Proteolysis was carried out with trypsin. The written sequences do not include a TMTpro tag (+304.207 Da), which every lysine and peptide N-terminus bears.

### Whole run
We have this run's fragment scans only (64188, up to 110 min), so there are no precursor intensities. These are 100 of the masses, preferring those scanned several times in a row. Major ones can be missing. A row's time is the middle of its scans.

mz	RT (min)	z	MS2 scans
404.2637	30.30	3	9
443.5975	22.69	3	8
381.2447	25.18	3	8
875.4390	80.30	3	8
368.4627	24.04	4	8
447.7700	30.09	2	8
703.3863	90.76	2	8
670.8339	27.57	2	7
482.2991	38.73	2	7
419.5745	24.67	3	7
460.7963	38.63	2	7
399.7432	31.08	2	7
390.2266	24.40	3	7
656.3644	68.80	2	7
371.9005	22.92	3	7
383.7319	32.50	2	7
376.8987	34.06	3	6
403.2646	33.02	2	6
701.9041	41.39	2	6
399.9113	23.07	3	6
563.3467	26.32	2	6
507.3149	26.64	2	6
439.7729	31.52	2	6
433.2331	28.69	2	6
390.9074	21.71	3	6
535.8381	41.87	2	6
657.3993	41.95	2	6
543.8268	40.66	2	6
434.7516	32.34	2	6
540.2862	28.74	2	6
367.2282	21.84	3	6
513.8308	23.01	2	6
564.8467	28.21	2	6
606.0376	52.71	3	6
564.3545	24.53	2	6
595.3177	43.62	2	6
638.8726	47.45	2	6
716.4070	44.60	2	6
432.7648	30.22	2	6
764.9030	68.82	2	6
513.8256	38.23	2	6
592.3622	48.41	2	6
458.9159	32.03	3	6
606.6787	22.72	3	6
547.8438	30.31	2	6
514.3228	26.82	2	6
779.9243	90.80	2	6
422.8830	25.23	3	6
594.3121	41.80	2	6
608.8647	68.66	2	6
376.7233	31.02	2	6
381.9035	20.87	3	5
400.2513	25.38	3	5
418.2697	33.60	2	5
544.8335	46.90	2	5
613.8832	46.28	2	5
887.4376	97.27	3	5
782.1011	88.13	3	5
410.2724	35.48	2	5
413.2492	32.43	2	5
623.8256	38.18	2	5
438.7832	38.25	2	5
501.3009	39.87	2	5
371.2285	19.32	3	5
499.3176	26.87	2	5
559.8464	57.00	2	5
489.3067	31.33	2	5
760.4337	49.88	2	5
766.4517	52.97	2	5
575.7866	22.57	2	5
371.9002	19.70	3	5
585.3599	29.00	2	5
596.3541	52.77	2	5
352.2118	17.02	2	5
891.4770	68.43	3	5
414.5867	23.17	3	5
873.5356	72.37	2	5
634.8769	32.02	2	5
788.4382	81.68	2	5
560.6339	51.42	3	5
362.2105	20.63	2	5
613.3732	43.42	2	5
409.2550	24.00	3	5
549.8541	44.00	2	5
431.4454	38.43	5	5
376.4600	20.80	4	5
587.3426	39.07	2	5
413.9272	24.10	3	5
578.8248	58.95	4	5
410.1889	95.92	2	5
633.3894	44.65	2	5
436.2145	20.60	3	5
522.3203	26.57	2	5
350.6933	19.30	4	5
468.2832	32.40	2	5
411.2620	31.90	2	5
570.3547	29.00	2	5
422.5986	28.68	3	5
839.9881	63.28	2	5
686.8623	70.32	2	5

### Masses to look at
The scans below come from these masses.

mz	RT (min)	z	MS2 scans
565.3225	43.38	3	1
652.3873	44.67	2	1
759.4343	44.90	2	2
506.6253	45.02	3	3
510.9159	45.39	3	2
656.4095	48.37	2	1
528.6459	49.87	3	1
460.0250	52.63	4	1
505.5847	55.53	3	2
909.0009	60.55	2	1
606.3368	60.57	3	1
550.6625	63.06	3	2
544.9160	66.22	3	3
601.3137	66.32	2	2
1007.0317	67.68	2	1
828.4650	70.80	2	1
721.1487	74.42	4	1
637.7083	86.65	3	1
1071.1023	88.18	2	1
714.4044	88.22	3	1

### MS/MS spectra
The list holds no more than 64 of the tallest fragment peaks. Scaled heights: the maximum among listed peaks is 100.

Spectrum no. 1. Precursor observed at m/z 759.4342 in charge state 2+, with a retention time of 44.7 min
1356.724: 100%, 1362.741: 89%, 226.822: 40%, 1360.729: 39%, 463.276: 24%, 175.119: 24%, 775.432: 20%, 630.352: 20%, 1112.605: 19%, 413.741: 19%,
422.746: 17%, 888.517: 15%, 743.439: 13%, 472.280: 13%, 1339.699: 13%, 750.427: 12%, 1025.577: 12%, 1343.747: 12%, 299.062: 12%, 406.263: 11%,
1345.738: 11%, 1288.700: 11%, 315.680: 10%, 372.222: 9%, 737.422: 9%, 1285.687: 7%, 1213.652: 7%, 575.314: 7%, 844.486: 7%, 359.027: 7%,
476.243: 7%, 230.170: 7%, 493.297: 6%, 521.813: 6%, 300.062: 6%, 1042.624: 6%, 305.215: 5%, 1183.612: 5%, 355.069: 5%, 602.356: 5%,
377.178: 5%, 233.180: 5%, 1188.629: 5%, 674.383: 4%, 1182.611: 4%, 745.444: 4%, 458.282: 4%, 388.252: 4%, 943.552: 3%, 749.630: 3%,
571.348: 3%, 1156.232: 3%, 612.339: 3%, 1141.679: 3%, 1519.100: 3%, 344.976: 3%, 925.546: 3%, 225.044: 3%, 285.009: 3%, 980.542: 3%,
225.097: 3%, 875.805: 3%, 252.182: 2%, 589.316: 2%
Fragment assignments: 175.119 -> y1, 225.097 -> int. SH, 305.215 -> whole tag, 377.178 -> y3, 406.263 -> b1, 413.741 -> b5-H2O++, 422.746 -> b5++, 463.276 -> b6-H2O++, 472.280 -> b6++, 476.243 -> y4, 493.297 -> b2, 521.813 -> b7++, 571.348 -> b8++, 575.314 -> y5, 602.356 -> a3, 612.339 -> b3-H2O, 630.352 -> b3, 674.383 -> y6, 743.439 -> b4, 750.427 -> precursor-H2O++, 775.432 -> y7, 844.486 -> b5, 888.517 -> y8, 925.546 -> b6-H2O, 943.552 -> b6, 1025.577 -> y9, 1042.624 -> b7, 1112.605 -> y10, 1141.679 -> b8, 1343.747 -> b10
Call: TSHITVVVSDR - 99%

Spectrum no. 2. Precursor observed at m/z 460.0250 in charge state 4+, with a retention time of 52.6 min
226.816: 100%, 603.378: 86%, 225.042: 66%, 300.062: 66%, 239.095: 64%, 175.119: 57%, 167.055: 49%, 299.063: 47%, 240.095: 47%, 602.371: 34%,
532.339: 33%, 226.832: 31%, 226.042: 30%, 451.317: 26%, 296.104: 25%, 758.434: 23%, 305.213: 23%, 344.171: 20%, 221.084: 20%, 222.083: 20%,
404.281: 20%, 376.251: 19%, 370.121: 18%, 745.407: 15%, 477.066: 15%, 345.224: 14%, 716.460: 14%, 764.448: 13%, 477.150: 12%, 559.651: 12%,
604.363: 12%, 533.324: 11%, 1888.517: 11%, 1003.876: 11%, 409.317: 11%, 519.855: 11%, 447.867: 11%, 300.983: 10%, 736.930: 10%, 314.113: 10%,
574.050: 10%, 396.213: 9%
Fragment assignments: none
Call: none found

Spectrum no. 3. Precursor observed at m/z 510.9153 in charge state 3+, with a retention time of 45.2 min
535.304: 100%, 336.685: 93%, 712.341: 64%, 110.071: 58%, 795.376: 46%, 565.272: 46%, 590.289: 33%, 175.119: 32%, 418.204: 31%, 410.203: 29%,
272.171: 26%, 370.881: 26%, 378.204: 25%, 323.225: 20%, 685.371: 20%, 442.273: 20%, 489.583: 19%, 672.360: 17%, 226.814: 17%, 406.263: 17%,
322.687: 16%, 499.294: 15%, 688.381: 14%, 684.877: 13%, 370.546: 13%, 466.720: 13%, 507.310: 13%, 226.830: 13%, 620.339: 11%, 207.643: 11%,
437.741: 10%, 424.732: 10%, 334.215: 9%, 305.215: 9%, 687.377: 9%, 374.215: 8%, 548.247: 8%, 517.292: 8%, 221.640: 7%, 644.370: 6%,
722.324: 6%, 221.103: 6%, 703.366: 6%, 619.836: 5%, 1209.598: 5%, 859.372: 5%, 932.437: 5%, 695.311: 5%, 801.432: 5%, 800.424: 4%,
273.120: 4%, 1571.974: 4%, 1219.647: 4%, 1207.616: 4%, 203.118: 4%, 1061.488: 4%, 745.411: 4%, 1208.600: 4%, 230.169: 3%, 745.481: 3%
Fragment assignments: 110.071 -> imm. H, 175.119 -> y1, 273.120 -> y2-NH3, 305.215 -> whole tag, 336.685 -> b3++, 406.263 -> b1, 410.203 -> b4++, 418.204 -> y4, 489.583 -> precursor-CH4SO+++, 507.310 -> a2, 517.292 -> b2-H2O, 535.304 -> b2, 548.247 -> y5-NH3, 565.272 -> y5, 644.370 -> a3, 672.360 -> b3, 695.311 -> y6-NH3, 712.341 -> y6, 795.376 -> y7-CH4SO, 859.372 -> y7, 932.437 -> y8-CH4SO
Call: TEHM[Oxidation]FFGADR - 99%

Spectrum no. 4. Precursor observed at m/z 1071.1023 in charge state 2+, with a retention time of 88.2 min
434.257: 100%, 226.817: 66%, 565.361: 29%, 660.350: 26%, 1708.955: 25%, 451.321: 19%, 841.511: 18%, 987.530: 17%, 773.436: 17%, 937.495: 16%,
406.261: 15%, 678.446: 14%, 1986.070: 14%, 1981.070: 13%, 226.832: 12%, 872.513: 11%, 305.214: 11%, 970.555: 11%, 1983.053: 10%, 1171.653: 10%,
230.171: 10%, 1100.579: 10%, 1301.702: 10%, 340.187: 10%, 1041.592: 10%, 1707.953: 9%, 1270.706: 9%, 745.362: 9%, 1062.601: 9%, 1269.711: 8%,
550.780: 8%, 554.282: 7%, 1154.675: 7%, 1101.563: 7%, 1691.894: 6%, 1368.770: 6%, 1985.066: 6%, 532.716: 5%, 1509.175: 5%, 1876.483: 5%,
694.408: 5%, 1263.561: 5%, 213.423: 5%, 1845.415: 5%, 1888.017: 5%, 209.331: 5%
Fragment assignments: 305.214 -> whole tag, 340.187 -> int. PEI, 406.261 -> a1, 434.257 -> b1, 451.321 -> y1, 554.282 -> int. PEIVD, 565.361 -> y2, 660.350 -> b3, 678.446 -> y3, 773.436 -> b4, 841.511 -> y4, 872.513 -> b5, 970.555 -> y5, 987.530 -> b6, 1041.592 -> y6, 1062.601 -> precursor-NH3++, 1154.675 -> y7, 1171.653 -> b8, 1269.711 -> y8, 1270.706 -> y8 isotope, 1368.770 -> y9, 1707.953 -> y12
Call: EPEIVDLAEYLNK - 99%

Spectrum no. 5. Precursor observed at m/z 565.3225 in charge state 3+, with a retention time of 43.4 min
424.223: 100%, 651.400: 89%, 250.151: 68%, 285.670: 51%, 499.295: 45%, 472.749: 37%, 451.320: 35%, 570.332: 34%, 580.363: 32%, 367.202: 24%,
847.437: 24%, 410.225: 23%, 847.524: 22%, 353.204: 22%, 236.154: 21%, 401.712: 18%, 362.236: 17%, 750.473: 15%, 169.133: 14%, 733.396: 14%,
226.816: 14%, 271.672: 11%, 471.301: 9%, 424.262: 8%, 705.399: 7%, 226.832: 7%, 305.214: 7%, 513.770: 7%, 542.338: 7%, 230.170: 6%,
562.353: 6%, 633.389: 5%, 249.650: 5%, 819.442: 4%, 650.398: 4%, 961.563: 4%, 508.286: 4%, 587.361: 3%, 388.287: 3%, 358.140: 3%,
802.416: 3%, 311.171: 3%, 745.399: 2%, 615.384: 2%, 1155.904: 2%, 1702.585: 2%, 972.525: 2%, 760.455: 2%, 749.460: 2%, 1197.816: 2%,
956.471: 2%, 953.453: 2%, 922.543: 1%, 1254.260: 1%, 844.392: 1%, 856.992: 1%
Fragment assignments: 250.151 -> b2++, 285.670 -> b3++, 305.214 -> whole tag, 311.171 -> int. NPV, 362.236 -> b1, 367.202 -> b4++, 424.223 -> b5++, 424.262 -> y5++, 451.320 -> y1, 471.301 -> a2, 472.749 -> b6++, 499.295 -> b2, 513.770 -> b7-NH3++, 542.338 -> a3, 562.353 -> y2-H2O, 570.332 -> b3, 580.363 -> y2, 633.389 -> y3-H2O, 651.400 -> y3, 705.399 -> a4, 733.396 -> b4, 750.473 -> y4, 819.442 -> a5, 847.437 -> b5, 847.524 -> y5, 961.563 -> y6
Call: GHAYNPVAEK - 99%

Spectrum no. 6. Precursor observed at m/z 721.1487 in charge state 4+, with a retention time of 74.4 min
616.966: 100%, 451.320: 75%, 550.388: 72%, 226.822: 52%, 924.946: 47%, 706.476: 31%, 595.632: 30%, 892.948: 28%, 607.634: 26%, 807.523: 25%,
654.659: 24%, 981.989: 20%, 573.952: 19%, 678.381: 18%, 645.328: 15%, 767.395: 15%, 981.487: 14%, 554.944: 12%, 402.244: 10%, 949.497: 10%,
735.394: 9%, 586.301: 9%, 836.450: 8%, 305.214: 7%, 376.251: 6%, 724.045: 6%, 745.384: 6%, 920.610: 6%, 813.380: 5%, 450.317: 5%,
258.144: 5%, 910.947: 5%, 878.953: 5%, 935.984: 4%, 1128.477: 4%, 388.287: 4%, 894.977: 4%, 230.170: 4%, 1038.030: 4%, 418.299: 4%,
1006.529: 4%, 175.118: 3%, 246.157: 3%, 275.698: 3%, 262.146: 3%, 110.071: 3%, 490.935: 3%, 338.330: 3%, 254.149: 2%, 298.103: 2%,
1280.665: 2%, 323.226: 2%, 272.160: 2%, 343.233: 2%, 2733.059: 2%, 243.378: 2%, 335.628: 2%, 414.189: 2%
Fragment assignments: 110.071 -> imm. H, 254.149 -> int. ITG-H2O, 258.144 -> int. TGV, 272.160 -> int. ITG, 275.698 -> y2++, 305.214 -> whole tag, 376.251 -> b1, 451.320 -> y1, 550.388 -> y2, 554.944 -> b11+++, 573.952 -> b12+++, 616.966 -> b13+++, 654.659 -> b14+++, 706.476 -> y4, 767.395 -> b10++, 807.523 -> y5, 836.450 -> b5, 920.610 -> y6, 924.946 -> b13++, 981.487 -> b14++, 981.989 -> b14++ isotope, 1038.030 -> b15++
Call: AM[Oxidation]VVDQFREHEGEIITGVVK - 99%

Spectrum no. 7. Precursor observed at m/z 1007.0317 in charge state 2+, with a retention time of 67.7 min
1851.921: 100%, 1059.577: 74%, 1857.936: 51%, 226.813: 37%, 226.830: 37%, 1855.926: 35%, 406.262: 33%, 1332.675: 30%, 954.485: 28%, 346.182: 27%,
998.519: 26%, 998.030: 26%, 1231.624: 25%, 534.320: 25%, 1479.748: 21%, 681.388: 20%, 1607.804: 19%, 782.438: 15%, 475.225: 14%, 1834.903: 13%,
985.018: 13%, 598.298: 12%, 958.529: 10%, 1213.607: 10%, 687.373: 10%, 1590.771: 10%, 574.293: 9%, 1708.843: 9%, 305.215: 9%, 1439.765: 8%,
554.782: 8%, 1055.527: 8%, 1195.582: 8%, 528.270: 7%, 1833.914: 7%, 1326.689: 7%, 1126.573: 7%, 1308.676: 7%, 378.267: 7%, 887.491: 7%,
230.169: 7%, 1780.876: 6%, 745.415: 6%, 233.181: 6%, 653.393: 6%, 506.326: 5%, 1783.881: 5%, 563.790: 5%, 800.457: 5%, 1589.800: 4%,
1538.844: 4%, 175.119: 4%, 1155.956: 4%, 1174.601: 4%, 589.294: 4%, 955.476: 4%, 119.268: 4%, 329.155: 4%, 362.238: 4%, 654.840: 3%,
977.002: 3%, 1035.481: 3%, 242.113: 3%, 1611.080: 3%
Fragment assignments: 175.119 -> y1, 305.215 -> whole tag, 329.155 -> y3-NH3, 346.182 -> y3, 378.267 -> a1, 406.262 -> b1, 475.225 -> y4, 506.326 -> a2, 534.320 -> b2, 574.293 -> y5, 653.393 -> a3, 681.388 -> b3, 687.373 -> y6, 782.438 -> b4, 800.457 -> y7, 887.491 -> y8, 954.485 -> b6, 958.529 -> y9, 998.030 -> precursor-H2O++, 998.519 -> precursor-NH3++, 1055.527 -> b7, 1059.577 -> y10, 1126.573 -> b8, 1174.601 -> y11, 1195.582 -> b9-H2O, 1213.607 -> b9, 1231.624 -> y12, 1308.676 -> b10-H2O, 1326.689 -> b10, 1332.675 -> y13, 1439.765 -> b11, 1479.748 -> y14, 1538.844 -> b12, 1589.800 -> y15-H2O, 1590.771 -> y15-NH3, 1607.804 -> y15
Call: TQFTGDTASLLVENGR - 99%

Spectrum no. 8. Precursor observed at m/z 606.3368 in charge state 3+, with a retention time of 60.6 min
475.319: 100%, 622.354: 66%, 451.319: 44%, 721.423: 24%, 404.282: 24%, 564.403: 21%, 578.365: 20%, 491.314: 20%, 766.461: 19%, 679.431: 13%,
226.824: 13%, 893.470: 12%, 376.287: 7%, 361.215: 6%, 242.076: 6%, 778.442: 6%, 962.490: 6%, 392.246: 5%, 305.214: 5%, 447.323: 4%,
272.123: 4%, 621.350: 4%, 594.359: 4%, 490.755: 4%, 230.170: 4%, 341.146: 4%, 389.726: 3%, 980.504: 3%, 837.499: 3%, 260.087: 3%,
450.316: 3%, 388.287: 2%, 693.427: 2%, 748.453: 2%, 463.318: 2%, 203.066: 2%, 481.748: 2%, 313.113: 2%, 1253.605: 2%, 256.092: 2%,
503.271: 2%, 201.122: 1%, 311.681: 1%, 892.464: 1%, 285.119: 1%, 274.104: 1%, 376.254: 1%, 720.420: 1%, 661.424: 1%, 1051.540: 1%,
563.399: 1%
Fragment assignments: 203.066 -> int. DS, 242.076 -> int. GDS-H2O, 256.092 -> int. DSA-H2O, 260.087 -> int. GDS, 272.123 -> int. VGD, 274.104 -> int. DSA, 305.214 -> whole tag, 392.246 -> b1, 451.319 -> y1, 463.318 -> a2, 491.314 -> b2, 564.403 -> y2, 594.359 -> a3, 622.354 -> b3, 661.424 -> y3-H2O, 679.431 -> y3, 693.427 -> a4, 721.423 -> b4, 748.453 -> y4-H2O, 766.461 -> y4, 778.442 -> b5, 837.499 -> y5, 893.470 -> b6, 962.490 -> b7-H2O, 980.504 -> b7, 1051.540 -> b8, 1253.605 -> b10
Call: SVMVGDSASDLK - 99%

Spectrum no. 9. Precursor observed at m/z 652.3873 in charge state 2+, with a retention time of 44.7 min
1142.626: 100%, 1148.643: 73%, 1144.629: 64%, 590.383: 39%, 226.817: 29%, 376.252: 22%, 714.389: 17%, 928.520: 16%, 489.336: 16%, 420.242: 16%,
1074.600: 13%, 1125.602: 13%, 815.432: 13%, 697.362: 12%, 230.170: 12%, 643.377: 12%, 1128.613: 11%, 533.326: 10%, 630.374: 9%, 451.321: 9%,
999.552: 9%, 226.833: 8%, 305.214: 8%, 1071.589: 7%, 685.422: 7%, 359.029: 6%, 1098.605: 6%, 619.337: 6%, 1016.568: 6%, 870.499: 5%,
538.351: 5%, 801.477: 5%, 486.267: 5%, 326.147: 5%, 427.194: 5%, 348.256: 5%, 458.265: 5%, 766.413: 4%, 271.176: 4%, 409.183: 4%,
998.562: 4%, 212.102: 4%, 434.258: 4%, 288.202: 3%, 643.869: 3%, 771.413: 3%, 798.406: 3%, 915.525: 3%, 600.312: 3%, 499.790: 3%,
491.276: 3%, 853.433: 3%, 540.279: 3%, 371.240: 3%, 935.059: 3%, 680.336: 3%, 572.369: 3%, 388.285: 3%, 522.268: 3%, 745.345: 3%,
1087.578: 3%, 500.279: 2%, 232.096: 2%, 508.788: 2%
Fragment assignments: 271.176 -> y2-NH3, 288.202 -> y2, 305.214 -> whole tag, 326.147 -> int. PNN, 348.256 -> a1, 371.240 -> y3-H2O, 376.252 -> b1, 427.194 -> int. TPNN, 486.267 -> y4-NH3, 489.336 -> b2, 540.279 -> int. PNNTI, 572.369 -> b3-H2O, 590.383 -> b3, 600.312 -> y5-NH3, 643.377 -> precursor-H2O++, 643.869 -> precursor-NH3++, 697.362 -> y6-NH3, 714.389 -> y6, 798.406 -> y7-NH3, 801.477 -> b5, 815.432 -> y7, 915.525 -> b6, 928.520 -> y8, 998.562 -> b7-H2O, 1016.568 -> b7
Call: AITPNNTIR - 99%

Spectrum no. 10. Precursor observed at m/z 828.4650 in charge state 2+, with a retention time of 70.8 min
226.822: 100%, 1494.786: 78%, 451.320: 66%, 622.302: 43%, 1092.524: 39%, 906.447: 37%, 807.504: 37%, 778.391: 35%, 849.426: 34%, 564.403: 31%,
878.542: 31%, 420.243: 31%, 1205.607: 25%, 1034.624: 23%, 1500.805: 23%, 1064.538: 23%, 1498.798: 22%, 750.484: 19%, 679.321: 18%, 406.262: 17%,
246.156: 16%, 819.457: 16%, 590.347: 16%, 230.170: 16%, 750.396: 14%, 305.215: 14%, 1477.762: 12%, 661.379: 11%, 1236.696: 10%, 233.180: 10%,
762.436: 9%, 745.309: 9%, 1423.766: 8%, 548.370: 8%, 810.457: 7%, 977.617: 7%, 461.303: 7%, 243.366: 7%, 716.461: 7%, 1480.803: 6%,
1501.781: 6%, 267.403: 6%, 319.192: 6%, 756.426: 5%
Fragment assignments: 305.215 -> whole tag, 420.243 -> b1, 451.320 -> y1, 564.403 -> y2, 622.302 -> b3, 679.321 -> b4, 750.396 -> a5, 750.484 -> y3, 778.391 -> b5, 807.504 -> y4, 819.457 -> precursor-H2O++, 849.426 -> b6, 878.542 -> y5, 906.447 -> b7, 977.617 -> y6, 1034.624 -> y7, 1064.538 -> a8, 1092.524 -> b8, 1205.607 -> b9, 1236.696 -> y9
Call: DSDGVAGWIK - 99%

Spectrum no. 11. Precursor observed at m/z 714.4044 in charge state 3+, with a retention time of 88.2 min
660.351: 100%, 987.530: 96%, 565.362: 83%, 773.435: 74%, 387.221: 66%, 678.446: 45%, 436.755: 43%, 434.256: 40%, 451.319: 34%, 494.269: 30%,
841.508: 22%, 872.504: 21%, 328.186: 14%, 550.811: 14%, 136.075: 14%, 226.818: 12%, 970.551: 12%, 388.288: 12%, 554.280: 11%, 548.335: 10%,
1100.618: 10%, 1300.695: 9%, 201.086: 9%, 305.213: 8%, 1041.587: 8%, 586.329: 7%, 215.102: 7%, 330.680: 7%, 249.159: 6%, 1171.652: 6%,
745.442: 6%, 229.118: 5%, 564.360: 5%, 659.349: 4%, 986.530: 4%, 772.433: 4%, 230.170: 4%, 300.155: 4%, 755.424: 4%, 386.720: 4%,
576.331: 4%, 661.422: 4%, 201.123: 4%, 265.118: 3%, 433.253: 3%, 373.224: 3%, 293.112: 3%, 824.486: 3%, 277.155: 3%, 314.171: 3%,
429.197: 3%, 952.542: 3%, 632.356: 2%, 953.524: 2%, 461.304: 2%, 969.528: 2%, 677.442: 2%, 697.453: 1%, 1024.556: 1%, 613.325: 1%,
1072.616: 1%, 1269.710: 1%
The same neutral mass as scan 4, in a different charge state and at about the same time. Recurring here: scan 4's b8, y1, y2, y3, y4, y5, y6 and y8.
Fragment assignments: 136.075 -> imm. Y, 201.086 -> int. AE, 201.123 -> int. DL-CO, 215.102 -> int. VD, 229.118 -> int. DL, 249.159 -> int. YL-CO, 265.118 -> int. EY-CO, 277.155 -> int. YL, 293.112 -> int. EY, 300.155 -> int. DLA, 305.213 -> whole tag, 314.171 -> int. LAE, 328.186 -> int. IVD, 429.197 -> int. DLAE, 434.256 -> b1, 451.319 -> y1, 548.335 -> y2-NH3, 554.280 -> int. PEIVD, 565.362 -> y2, 632.356 -> a3, 660.351 -> b3, 661.422 -> y3-NH3, 678.446 -> y3, 745.442 -> a4, 755.424 -> b4-H2O, 773.435 -> b4, 824.486 -> y4-NH3, 841.508 -> y4, 872.504 -> b5, 952.542 -> y5-H2O, 953.524 -> y5-NH3, 969.528 -> b6-H2O, 970.551 -> y5, 987.530 -> b6, 1024.556 -> y6-NH3, 1041.587 -> y6, 1072.616 -> a7, 1100.618 -> b7, 1171.652 -> b8, 1269.710 -> y8, 1300.695 -> b9
Call: EPEIVDLAEYLNK - 99%

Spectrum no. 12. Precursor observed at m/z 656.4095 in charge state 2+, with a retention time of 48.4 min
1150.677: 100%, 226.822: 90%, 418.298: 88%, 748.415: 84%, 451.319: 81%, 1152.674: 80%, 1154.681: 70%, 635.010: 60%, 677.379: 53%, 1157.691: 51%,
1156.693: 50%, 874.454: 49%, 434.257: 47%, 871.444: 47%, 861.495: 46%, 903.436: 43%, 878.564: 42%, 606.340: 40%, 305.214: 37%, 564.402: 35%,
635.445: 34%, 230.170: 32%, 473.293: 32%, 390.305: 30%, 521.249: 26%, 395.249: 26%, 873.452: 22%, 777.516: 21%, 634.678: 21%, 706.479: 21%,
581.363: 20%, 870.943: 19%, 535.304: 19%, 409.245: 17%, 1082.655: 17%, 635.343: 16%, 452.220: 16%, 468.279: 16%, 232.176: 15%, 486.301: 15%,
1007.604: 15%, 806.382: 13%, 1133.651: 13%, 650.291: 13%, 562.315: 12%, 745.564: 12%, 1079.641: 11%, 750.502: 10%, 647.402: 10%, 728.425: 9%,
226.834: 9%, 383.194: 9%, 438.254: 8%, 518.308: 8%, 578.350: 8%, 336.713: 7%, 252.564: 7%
Fragment assignments: 305.214 -> whole tag, 434.257 -> b1, 451.319 -> y1, 535.304 -> b2, 564.402 -> y2, 578.350 -> a3, 606.340 -> b3, 635.445 -> y3, 647.402 -> precursor-H2O++, 677.379 -> b4, 706.479 -> y4, 748.415 -> b5, 777.516 -> y5, 861.495 -> b6, 878.564 -> y6
Call: ETAAALK - 99%
Another precursor seems to contribute: IRNEM[Oxidation]VPGVEGGMTR (3+), giving 521.249 -> y5, 650.291 -> y6, 806.382 -> y8, 903.436 -> y9

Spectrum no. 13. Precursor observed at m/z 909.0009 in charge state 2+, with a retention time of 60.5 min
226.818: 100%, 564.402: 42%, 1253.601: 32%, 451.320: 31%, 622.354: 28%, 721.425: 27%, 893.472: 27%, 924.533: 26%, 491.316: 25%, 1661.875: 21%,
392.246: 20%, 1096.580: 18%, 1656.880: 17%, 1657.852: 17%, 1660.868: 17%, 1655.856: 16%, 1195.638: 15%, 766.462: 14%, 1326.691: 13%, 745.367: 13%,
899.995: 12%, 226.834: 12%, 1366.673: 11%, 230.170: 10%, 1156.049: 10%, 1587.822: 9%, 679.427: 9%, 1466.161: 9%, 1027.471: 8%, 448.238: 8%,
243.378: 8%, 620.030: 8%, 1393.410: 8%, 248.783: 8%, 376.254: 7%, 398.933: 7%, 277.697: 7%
Same neutral mass as scan 8, at another charge and at about the same time. Recurring here: scan 8's b3, b4, b6, b10, y1, y2, y3 and y4.
Fragment assignments: 392.246 -> b1, 451.320 -> y1, 491.316 -> b2, 564.402 -> y2, 622.354 -> b3, 679.427 -> y3, 721.425 -> b4, 766.462 -> y4, 893.472 -> b6, 899.995 -> precursor-H2O++, 924.533 -> y6, 1096.580 -> y8, 1195.638 -> y9, 1253.601 -> b10, 1326.691 -> y10, 1366.673 -> b11
Call: SVMVGDSASDLK - 99%

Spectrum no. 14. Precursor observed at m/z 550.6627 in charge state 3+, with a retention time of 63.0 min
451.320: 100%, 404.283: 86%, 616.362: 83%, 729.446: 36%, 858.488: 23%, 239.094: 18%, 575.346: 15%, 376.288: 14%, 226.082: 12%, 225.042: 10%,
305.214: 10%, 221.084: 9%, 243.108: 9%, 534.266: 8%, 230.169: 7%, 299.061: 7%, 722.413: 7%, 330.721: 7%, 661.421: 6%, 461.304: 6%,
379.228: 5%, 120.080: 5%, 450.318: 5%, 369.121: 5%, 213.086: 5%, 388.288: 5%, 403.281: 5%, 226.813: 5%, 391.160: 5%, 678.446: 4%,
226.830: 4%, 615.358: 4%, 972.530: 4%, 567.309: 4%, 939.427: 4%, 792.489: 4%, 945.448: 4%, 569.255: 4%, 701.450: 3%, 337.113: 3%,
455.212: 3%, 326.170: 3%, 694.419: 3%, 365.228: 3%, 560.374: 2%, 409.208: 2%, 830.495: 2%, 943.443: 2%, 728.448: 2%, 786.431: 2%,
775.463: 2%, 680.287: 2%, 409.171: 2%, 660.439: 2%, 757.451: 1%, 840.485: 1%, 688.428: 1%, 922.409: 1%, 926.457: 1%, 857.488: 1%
Fragment assignments: 213.086 -> int. PD, 243.108 -> int. NQ, 305.214 -> whole tag, 326.170 -> int. PDL, 376.288 -> a1, 404.283 -> b1, 451.320 -> y1, 455.212 -> int. PDLE, 569.255 -> int. PDLEN, 616.362 -> b3, 660.439 -> y3-H2O, 661.421 -> y3-NH3, 678.446 -> y3, 701.450 -> a4, 729.446 -> b4, 775.463 -> y4-NH3, 792.489 -> y4, 830.495 -> a5, 840.485 -> b5-H2O, 858.488 -> b5, 972.530 -> b6
Call: VPDLENQVK - 99%

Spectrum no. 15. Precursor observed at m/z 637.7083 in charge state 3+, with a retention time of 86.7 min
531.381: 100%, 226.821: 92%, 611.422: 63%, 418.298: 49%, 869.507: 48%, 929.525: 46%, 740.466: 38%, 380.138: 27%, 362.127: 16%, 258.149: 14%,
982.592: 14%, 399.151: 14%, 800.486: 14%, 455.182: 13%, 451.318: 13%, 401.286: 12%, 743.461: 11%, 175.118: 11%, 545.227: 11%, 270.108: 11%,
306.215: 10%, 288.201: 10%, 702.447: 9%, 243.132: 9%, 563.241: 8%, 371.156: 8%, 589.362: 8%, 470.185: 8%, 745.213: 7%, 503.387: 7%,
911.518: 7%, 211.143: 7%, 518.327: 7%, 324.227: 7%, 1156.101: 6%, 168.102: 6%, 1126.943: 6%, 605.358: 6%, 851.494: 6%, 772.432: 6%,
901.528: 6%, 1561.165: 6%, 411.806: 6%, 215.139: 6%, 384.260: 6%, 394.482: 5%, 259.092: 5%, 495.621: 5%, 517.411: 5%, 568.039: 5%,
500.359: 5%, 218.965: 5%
Fragment assignments: 175.118 -> y1, 211.143 -> int. IP, 215.139 -> int. EL-CO, 243.132 -> int. EL, 259.092 -> int. EE, 270.108 -> int. PDG, 288.201 -> y2, 306.215 -> y5++, 324.227 -> int. PLI, 384.260 -> y3-NH3, 399.151 -> int. PDGE, 401.286 -> y3, 418.298 -> b1, 503.387 -> a2, 531.381 -> b2, 611.422 -> y5, 740.466 -> y6, 743.461 -> b4, 800.486 -> b5, 851.494 -> y7-H2O, 869.507 -> y7, 901.528 -> a6, 911.518 -> b6-H2O, 929.525 -> b6, 982.592 -> y8
Call: LIPDGELEEPLIIR - 99%

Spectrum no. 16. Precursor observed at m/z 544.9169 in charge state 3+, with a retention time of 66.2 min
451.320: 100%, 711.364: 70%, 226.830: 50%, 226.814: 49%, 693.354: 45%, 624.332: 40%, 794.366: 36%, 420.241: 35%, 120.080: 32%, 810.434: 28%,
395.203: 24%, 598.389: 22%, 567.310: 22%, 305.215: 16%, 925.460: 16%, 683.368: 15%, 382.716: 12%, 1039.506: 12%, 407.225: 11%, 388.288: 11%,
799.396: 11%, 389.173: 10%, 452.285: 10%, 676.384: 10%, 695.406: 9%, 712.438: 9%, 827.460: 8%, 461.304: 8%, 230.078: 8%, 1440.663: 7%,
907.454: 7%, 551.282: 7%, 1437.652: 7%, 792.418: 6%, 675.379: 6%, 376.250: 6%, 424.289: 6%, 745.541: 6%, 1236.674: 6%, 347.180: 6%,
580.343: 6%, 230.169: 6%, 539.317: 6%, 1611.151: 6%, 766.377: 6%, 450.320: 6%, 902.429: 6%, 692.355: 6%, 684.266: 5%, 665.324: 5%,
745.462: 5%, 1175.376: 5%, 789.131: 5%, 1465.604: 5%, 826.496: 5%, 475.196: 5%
Fragment assignments: none
Call: unidentified

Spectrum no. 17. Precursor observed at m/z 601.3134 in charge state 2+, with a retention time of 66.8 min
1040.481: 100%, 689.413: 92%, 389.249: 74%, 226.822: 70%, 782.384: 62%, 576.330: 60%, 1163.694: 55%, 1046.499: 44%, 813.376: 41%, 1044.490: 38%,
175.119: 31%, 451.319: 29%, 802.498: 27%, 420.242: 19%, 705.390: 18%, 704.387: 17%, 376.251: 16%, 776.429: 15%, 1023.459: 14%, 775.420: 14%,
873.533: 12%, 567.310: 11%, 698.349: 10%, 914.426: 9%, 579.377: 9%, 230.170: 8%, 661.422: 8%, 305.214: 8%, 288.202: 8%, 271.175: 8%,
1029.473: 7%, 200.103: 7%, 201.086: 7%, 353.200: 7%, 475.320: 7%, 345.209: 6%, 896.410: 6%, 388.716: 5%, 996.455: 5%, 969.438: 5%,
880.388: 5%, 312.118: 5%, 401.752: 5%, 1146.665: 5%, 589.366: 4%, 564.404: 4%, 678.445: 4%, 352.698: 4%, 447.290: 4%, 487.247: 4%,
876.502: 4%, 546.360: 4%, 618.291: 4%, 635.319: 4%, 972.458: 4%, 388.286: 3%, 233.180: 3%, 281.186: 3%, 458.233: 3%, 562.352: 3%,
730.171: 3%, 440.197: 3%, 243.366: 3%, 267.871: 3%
Fragment assignments: 175.119 -> y1, 271.175 -> y2-NH3, 288.202 -> y2, 305.214 -> whole tag, 389.249 -> y3, 420.242 -> b1, 487.247 -> y4-NH3, 567.310 -> b2, 618.291 -> y5-NH3, 635.319 -> y5, 698.349 -> b3, 782.384 -> y6, 813.376 -> b4, 896.410 -> b5-H2O, 914.426 -> b5
Call: DFMDTLR - 99%

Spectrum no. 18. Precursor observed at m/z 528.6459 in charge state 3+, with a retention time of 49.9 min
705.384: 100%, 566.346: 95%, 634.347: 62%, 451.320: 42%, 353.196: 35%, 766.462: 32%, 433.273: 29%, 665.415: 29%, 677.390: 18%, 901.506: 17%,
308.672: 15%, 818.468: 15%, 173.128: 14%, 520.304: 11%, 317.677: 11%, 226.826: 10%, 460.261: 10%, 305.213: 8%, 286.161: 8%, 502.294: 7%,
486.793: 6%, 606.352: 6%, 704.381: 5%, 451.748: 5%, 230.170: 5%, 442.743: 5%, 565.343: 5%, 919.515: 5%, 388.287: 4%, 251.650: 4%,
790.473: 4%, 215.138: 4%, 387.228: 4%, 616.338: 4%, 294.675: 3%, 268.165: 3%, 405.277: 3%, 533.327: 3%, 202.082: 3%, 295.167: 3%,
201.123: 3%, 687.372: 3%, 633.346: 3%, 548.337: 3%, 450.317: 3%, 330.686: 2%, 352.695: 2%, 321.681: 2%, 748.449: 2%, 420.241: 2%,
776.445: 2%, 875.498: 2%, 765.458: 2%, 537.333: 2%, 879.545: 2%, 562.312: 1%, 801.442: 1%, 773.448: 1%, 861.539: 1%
Fragment assignments: 173.128 -> int. TV-CO, 201.123 -> int. TV, 202.082 -> int. SN, 215.138 -> int. LT, 305.213 -> whole tag, 405.277 -> a1, 433.273 -> b1, 451.320 -> y1, 502.294 -> b2-H2O, 520.304 -> b2, 548.337 -> y2-H2O, 566.346 -> y2, 606.352 -> a3, 616.338 -> b3-H2O, 634.347 -> b3, 665.415 -> y3, 677.390 -> a4, 687.372 -> b4-H2O, 705.384 -> b4, 748.449 -> y4-H2O, 766.462 -> y4, 790.473 -> a5, 801.442 -> b5-NH3, 818.468 -> b5, 861.539 -> y5-H2O, 879.545 -> y5, 901.506 -> b6-H2O, 919.515 -> b6
Call: QSNALTVDK - 99%

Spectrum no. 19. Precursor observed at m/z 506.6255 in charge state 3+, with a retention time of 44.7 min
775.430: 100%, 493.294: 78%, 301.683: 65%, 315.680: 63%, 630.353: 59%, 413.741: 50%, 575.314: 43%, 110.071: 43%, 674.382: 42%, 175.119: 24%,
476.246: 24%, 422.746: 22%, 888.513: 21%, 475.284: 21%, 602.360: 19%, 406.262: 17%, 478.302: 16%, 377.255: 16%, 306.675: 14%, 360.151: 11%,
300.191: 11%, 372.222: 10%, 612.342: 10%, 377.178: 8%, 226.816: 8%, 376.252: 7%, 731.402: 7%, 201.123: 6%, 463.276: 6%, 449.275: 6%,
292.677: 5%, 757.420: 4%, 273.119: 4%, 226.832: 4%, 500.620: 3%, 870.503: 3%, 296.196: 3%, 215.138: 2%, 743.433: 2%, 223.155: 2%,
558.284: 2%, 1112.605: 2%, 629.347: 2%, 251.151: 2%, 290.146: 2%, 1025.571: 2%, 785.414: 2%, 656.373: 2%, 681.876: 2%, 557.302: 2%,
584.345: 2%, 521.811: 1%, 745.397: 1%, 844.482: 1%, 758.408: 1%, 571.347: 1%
Same neutral mass as scan 1, in a different charge state and at about the same time. The peaks in common include that scan's y3, y4, y5, y6, y7, y8, y9 and y10.
Fragment assignments: 110.071 -> imm. H, 175.119 -> y1, 201.123 -> int. TV, 215.138 -> int. IT, 223.155 -> int. HI-CO, 251.151 -> int. HI, 273.119 -> y2-NH3, 290.146 -> y2, 300.191 -> int. TVV, 306.675 -> b3-H2O++, 315.680 -> b3++, 360.151 -> y3-NH3, 372.222 -> b4++, 377.178 -> y3, 406.262 -> b1, 413.741 -> b5-H2O++, 422.746 -> b5++, 463.276 -> b6-H2O++, 475.284 -> b2-H2O, 476.246 -> y4, 493.294 -> b2, 500.620 -> precursor-H2O+++, 521.811 -> b7++, 557.302 -> y5-H2O, 558.284 -> y5-NH3, 571.347 -> b8++, 575.314 -> y5, 602.360 -> a3, 612.342 -> b3-H2O, 630.353 -> b3, 656.373 -> y6-H2O, 674.382 -> y6, 743.433 -> b4, 757.420 -> y7-H2O, 758.408 -> y7-NH3, 775.430 -> y7, 844.482 -> b5, 870.503 -> y8-H2O, 888.513 -> y8, 1025.571 -> y9, 1112.605 -> y10
Call: TSHITVVVSDR - 99%

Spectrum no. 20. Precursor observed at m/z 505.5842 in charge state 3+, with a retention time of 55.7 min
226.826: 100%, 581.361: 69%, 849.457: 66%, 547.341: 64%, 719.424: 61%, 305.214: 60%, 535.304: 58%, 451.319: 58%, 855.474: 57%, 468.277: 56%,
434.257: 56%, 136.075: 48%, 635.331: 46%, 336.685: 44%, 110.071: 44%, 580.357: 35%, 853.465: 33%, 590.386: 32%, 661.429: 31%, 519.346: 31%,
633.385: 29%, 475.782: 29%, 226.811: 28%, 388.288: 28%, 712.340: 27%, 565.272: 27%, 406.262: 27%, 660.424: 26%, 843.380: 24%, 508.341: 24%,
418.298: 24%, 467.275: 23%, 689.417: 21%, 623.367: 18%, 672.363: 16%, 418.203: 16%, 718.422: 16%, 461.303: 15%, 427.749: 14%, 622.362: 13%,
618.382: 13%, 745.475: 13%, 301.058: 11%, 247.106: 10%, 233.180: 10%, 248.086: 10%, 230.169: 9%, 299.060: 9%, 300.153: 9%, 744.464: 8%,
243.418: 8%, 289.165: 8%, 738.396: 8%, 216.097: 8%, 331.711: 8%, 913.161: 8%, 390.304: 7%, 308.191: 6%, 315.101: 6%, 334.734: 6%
Compared with scan 3, the neutral mass is about 15.99 Da lighter. The peaks in common include that scan's b1, b2, b3, b3++, y4, y5 and y6. Moved by the same mass: that scan's y7 to 843.380.
Fragment assignments: 110.071 -> imm. H, 305.214 -> whole tag, 336.685 -> b3++, 406.262 -> b1, 418.203 -> y4, 535.304 -> b2, 565.272 -> y5, 672.363 -> b3, 712.340 -> y6, 843.380 -> y7
Call: TEHMFFGADR - 99%

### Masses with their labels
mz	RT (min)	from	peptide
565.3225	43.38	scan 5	GHAYNPVAEK
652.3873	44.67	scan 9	AITPNNTIR
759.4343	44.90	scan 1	TSHITVVVSDR
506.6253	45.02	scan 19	TSHITVVVSDR
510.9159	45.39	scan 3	TEHM[Oxidation]FFGADR
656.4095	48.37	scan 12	ETAAALK
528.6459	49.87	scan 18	QSNALTVDK
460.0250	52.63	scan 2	not assigned
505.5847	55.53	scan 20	TEHMFFGADR
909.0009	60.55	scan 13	SVMVGDSASDLK
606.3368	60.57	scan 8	SVMVGDSASDLK
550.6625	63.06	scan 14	VPDLENQVK
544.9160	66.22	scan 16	not assigned
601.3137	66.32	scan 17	DFMDTLR
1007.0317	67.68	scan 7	TQFTGDTASLLVENGR
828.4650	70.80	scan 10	DSDGVAGWIK
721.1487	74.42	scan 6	AM[Oxidation]VVDQFREHEGEIITGVVK
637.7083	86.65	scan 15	LIPDGELEEPLIIR
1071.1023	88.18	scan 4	EPEIVDLAEYLNK
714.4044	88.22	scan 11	EPEIVDLAEYLNK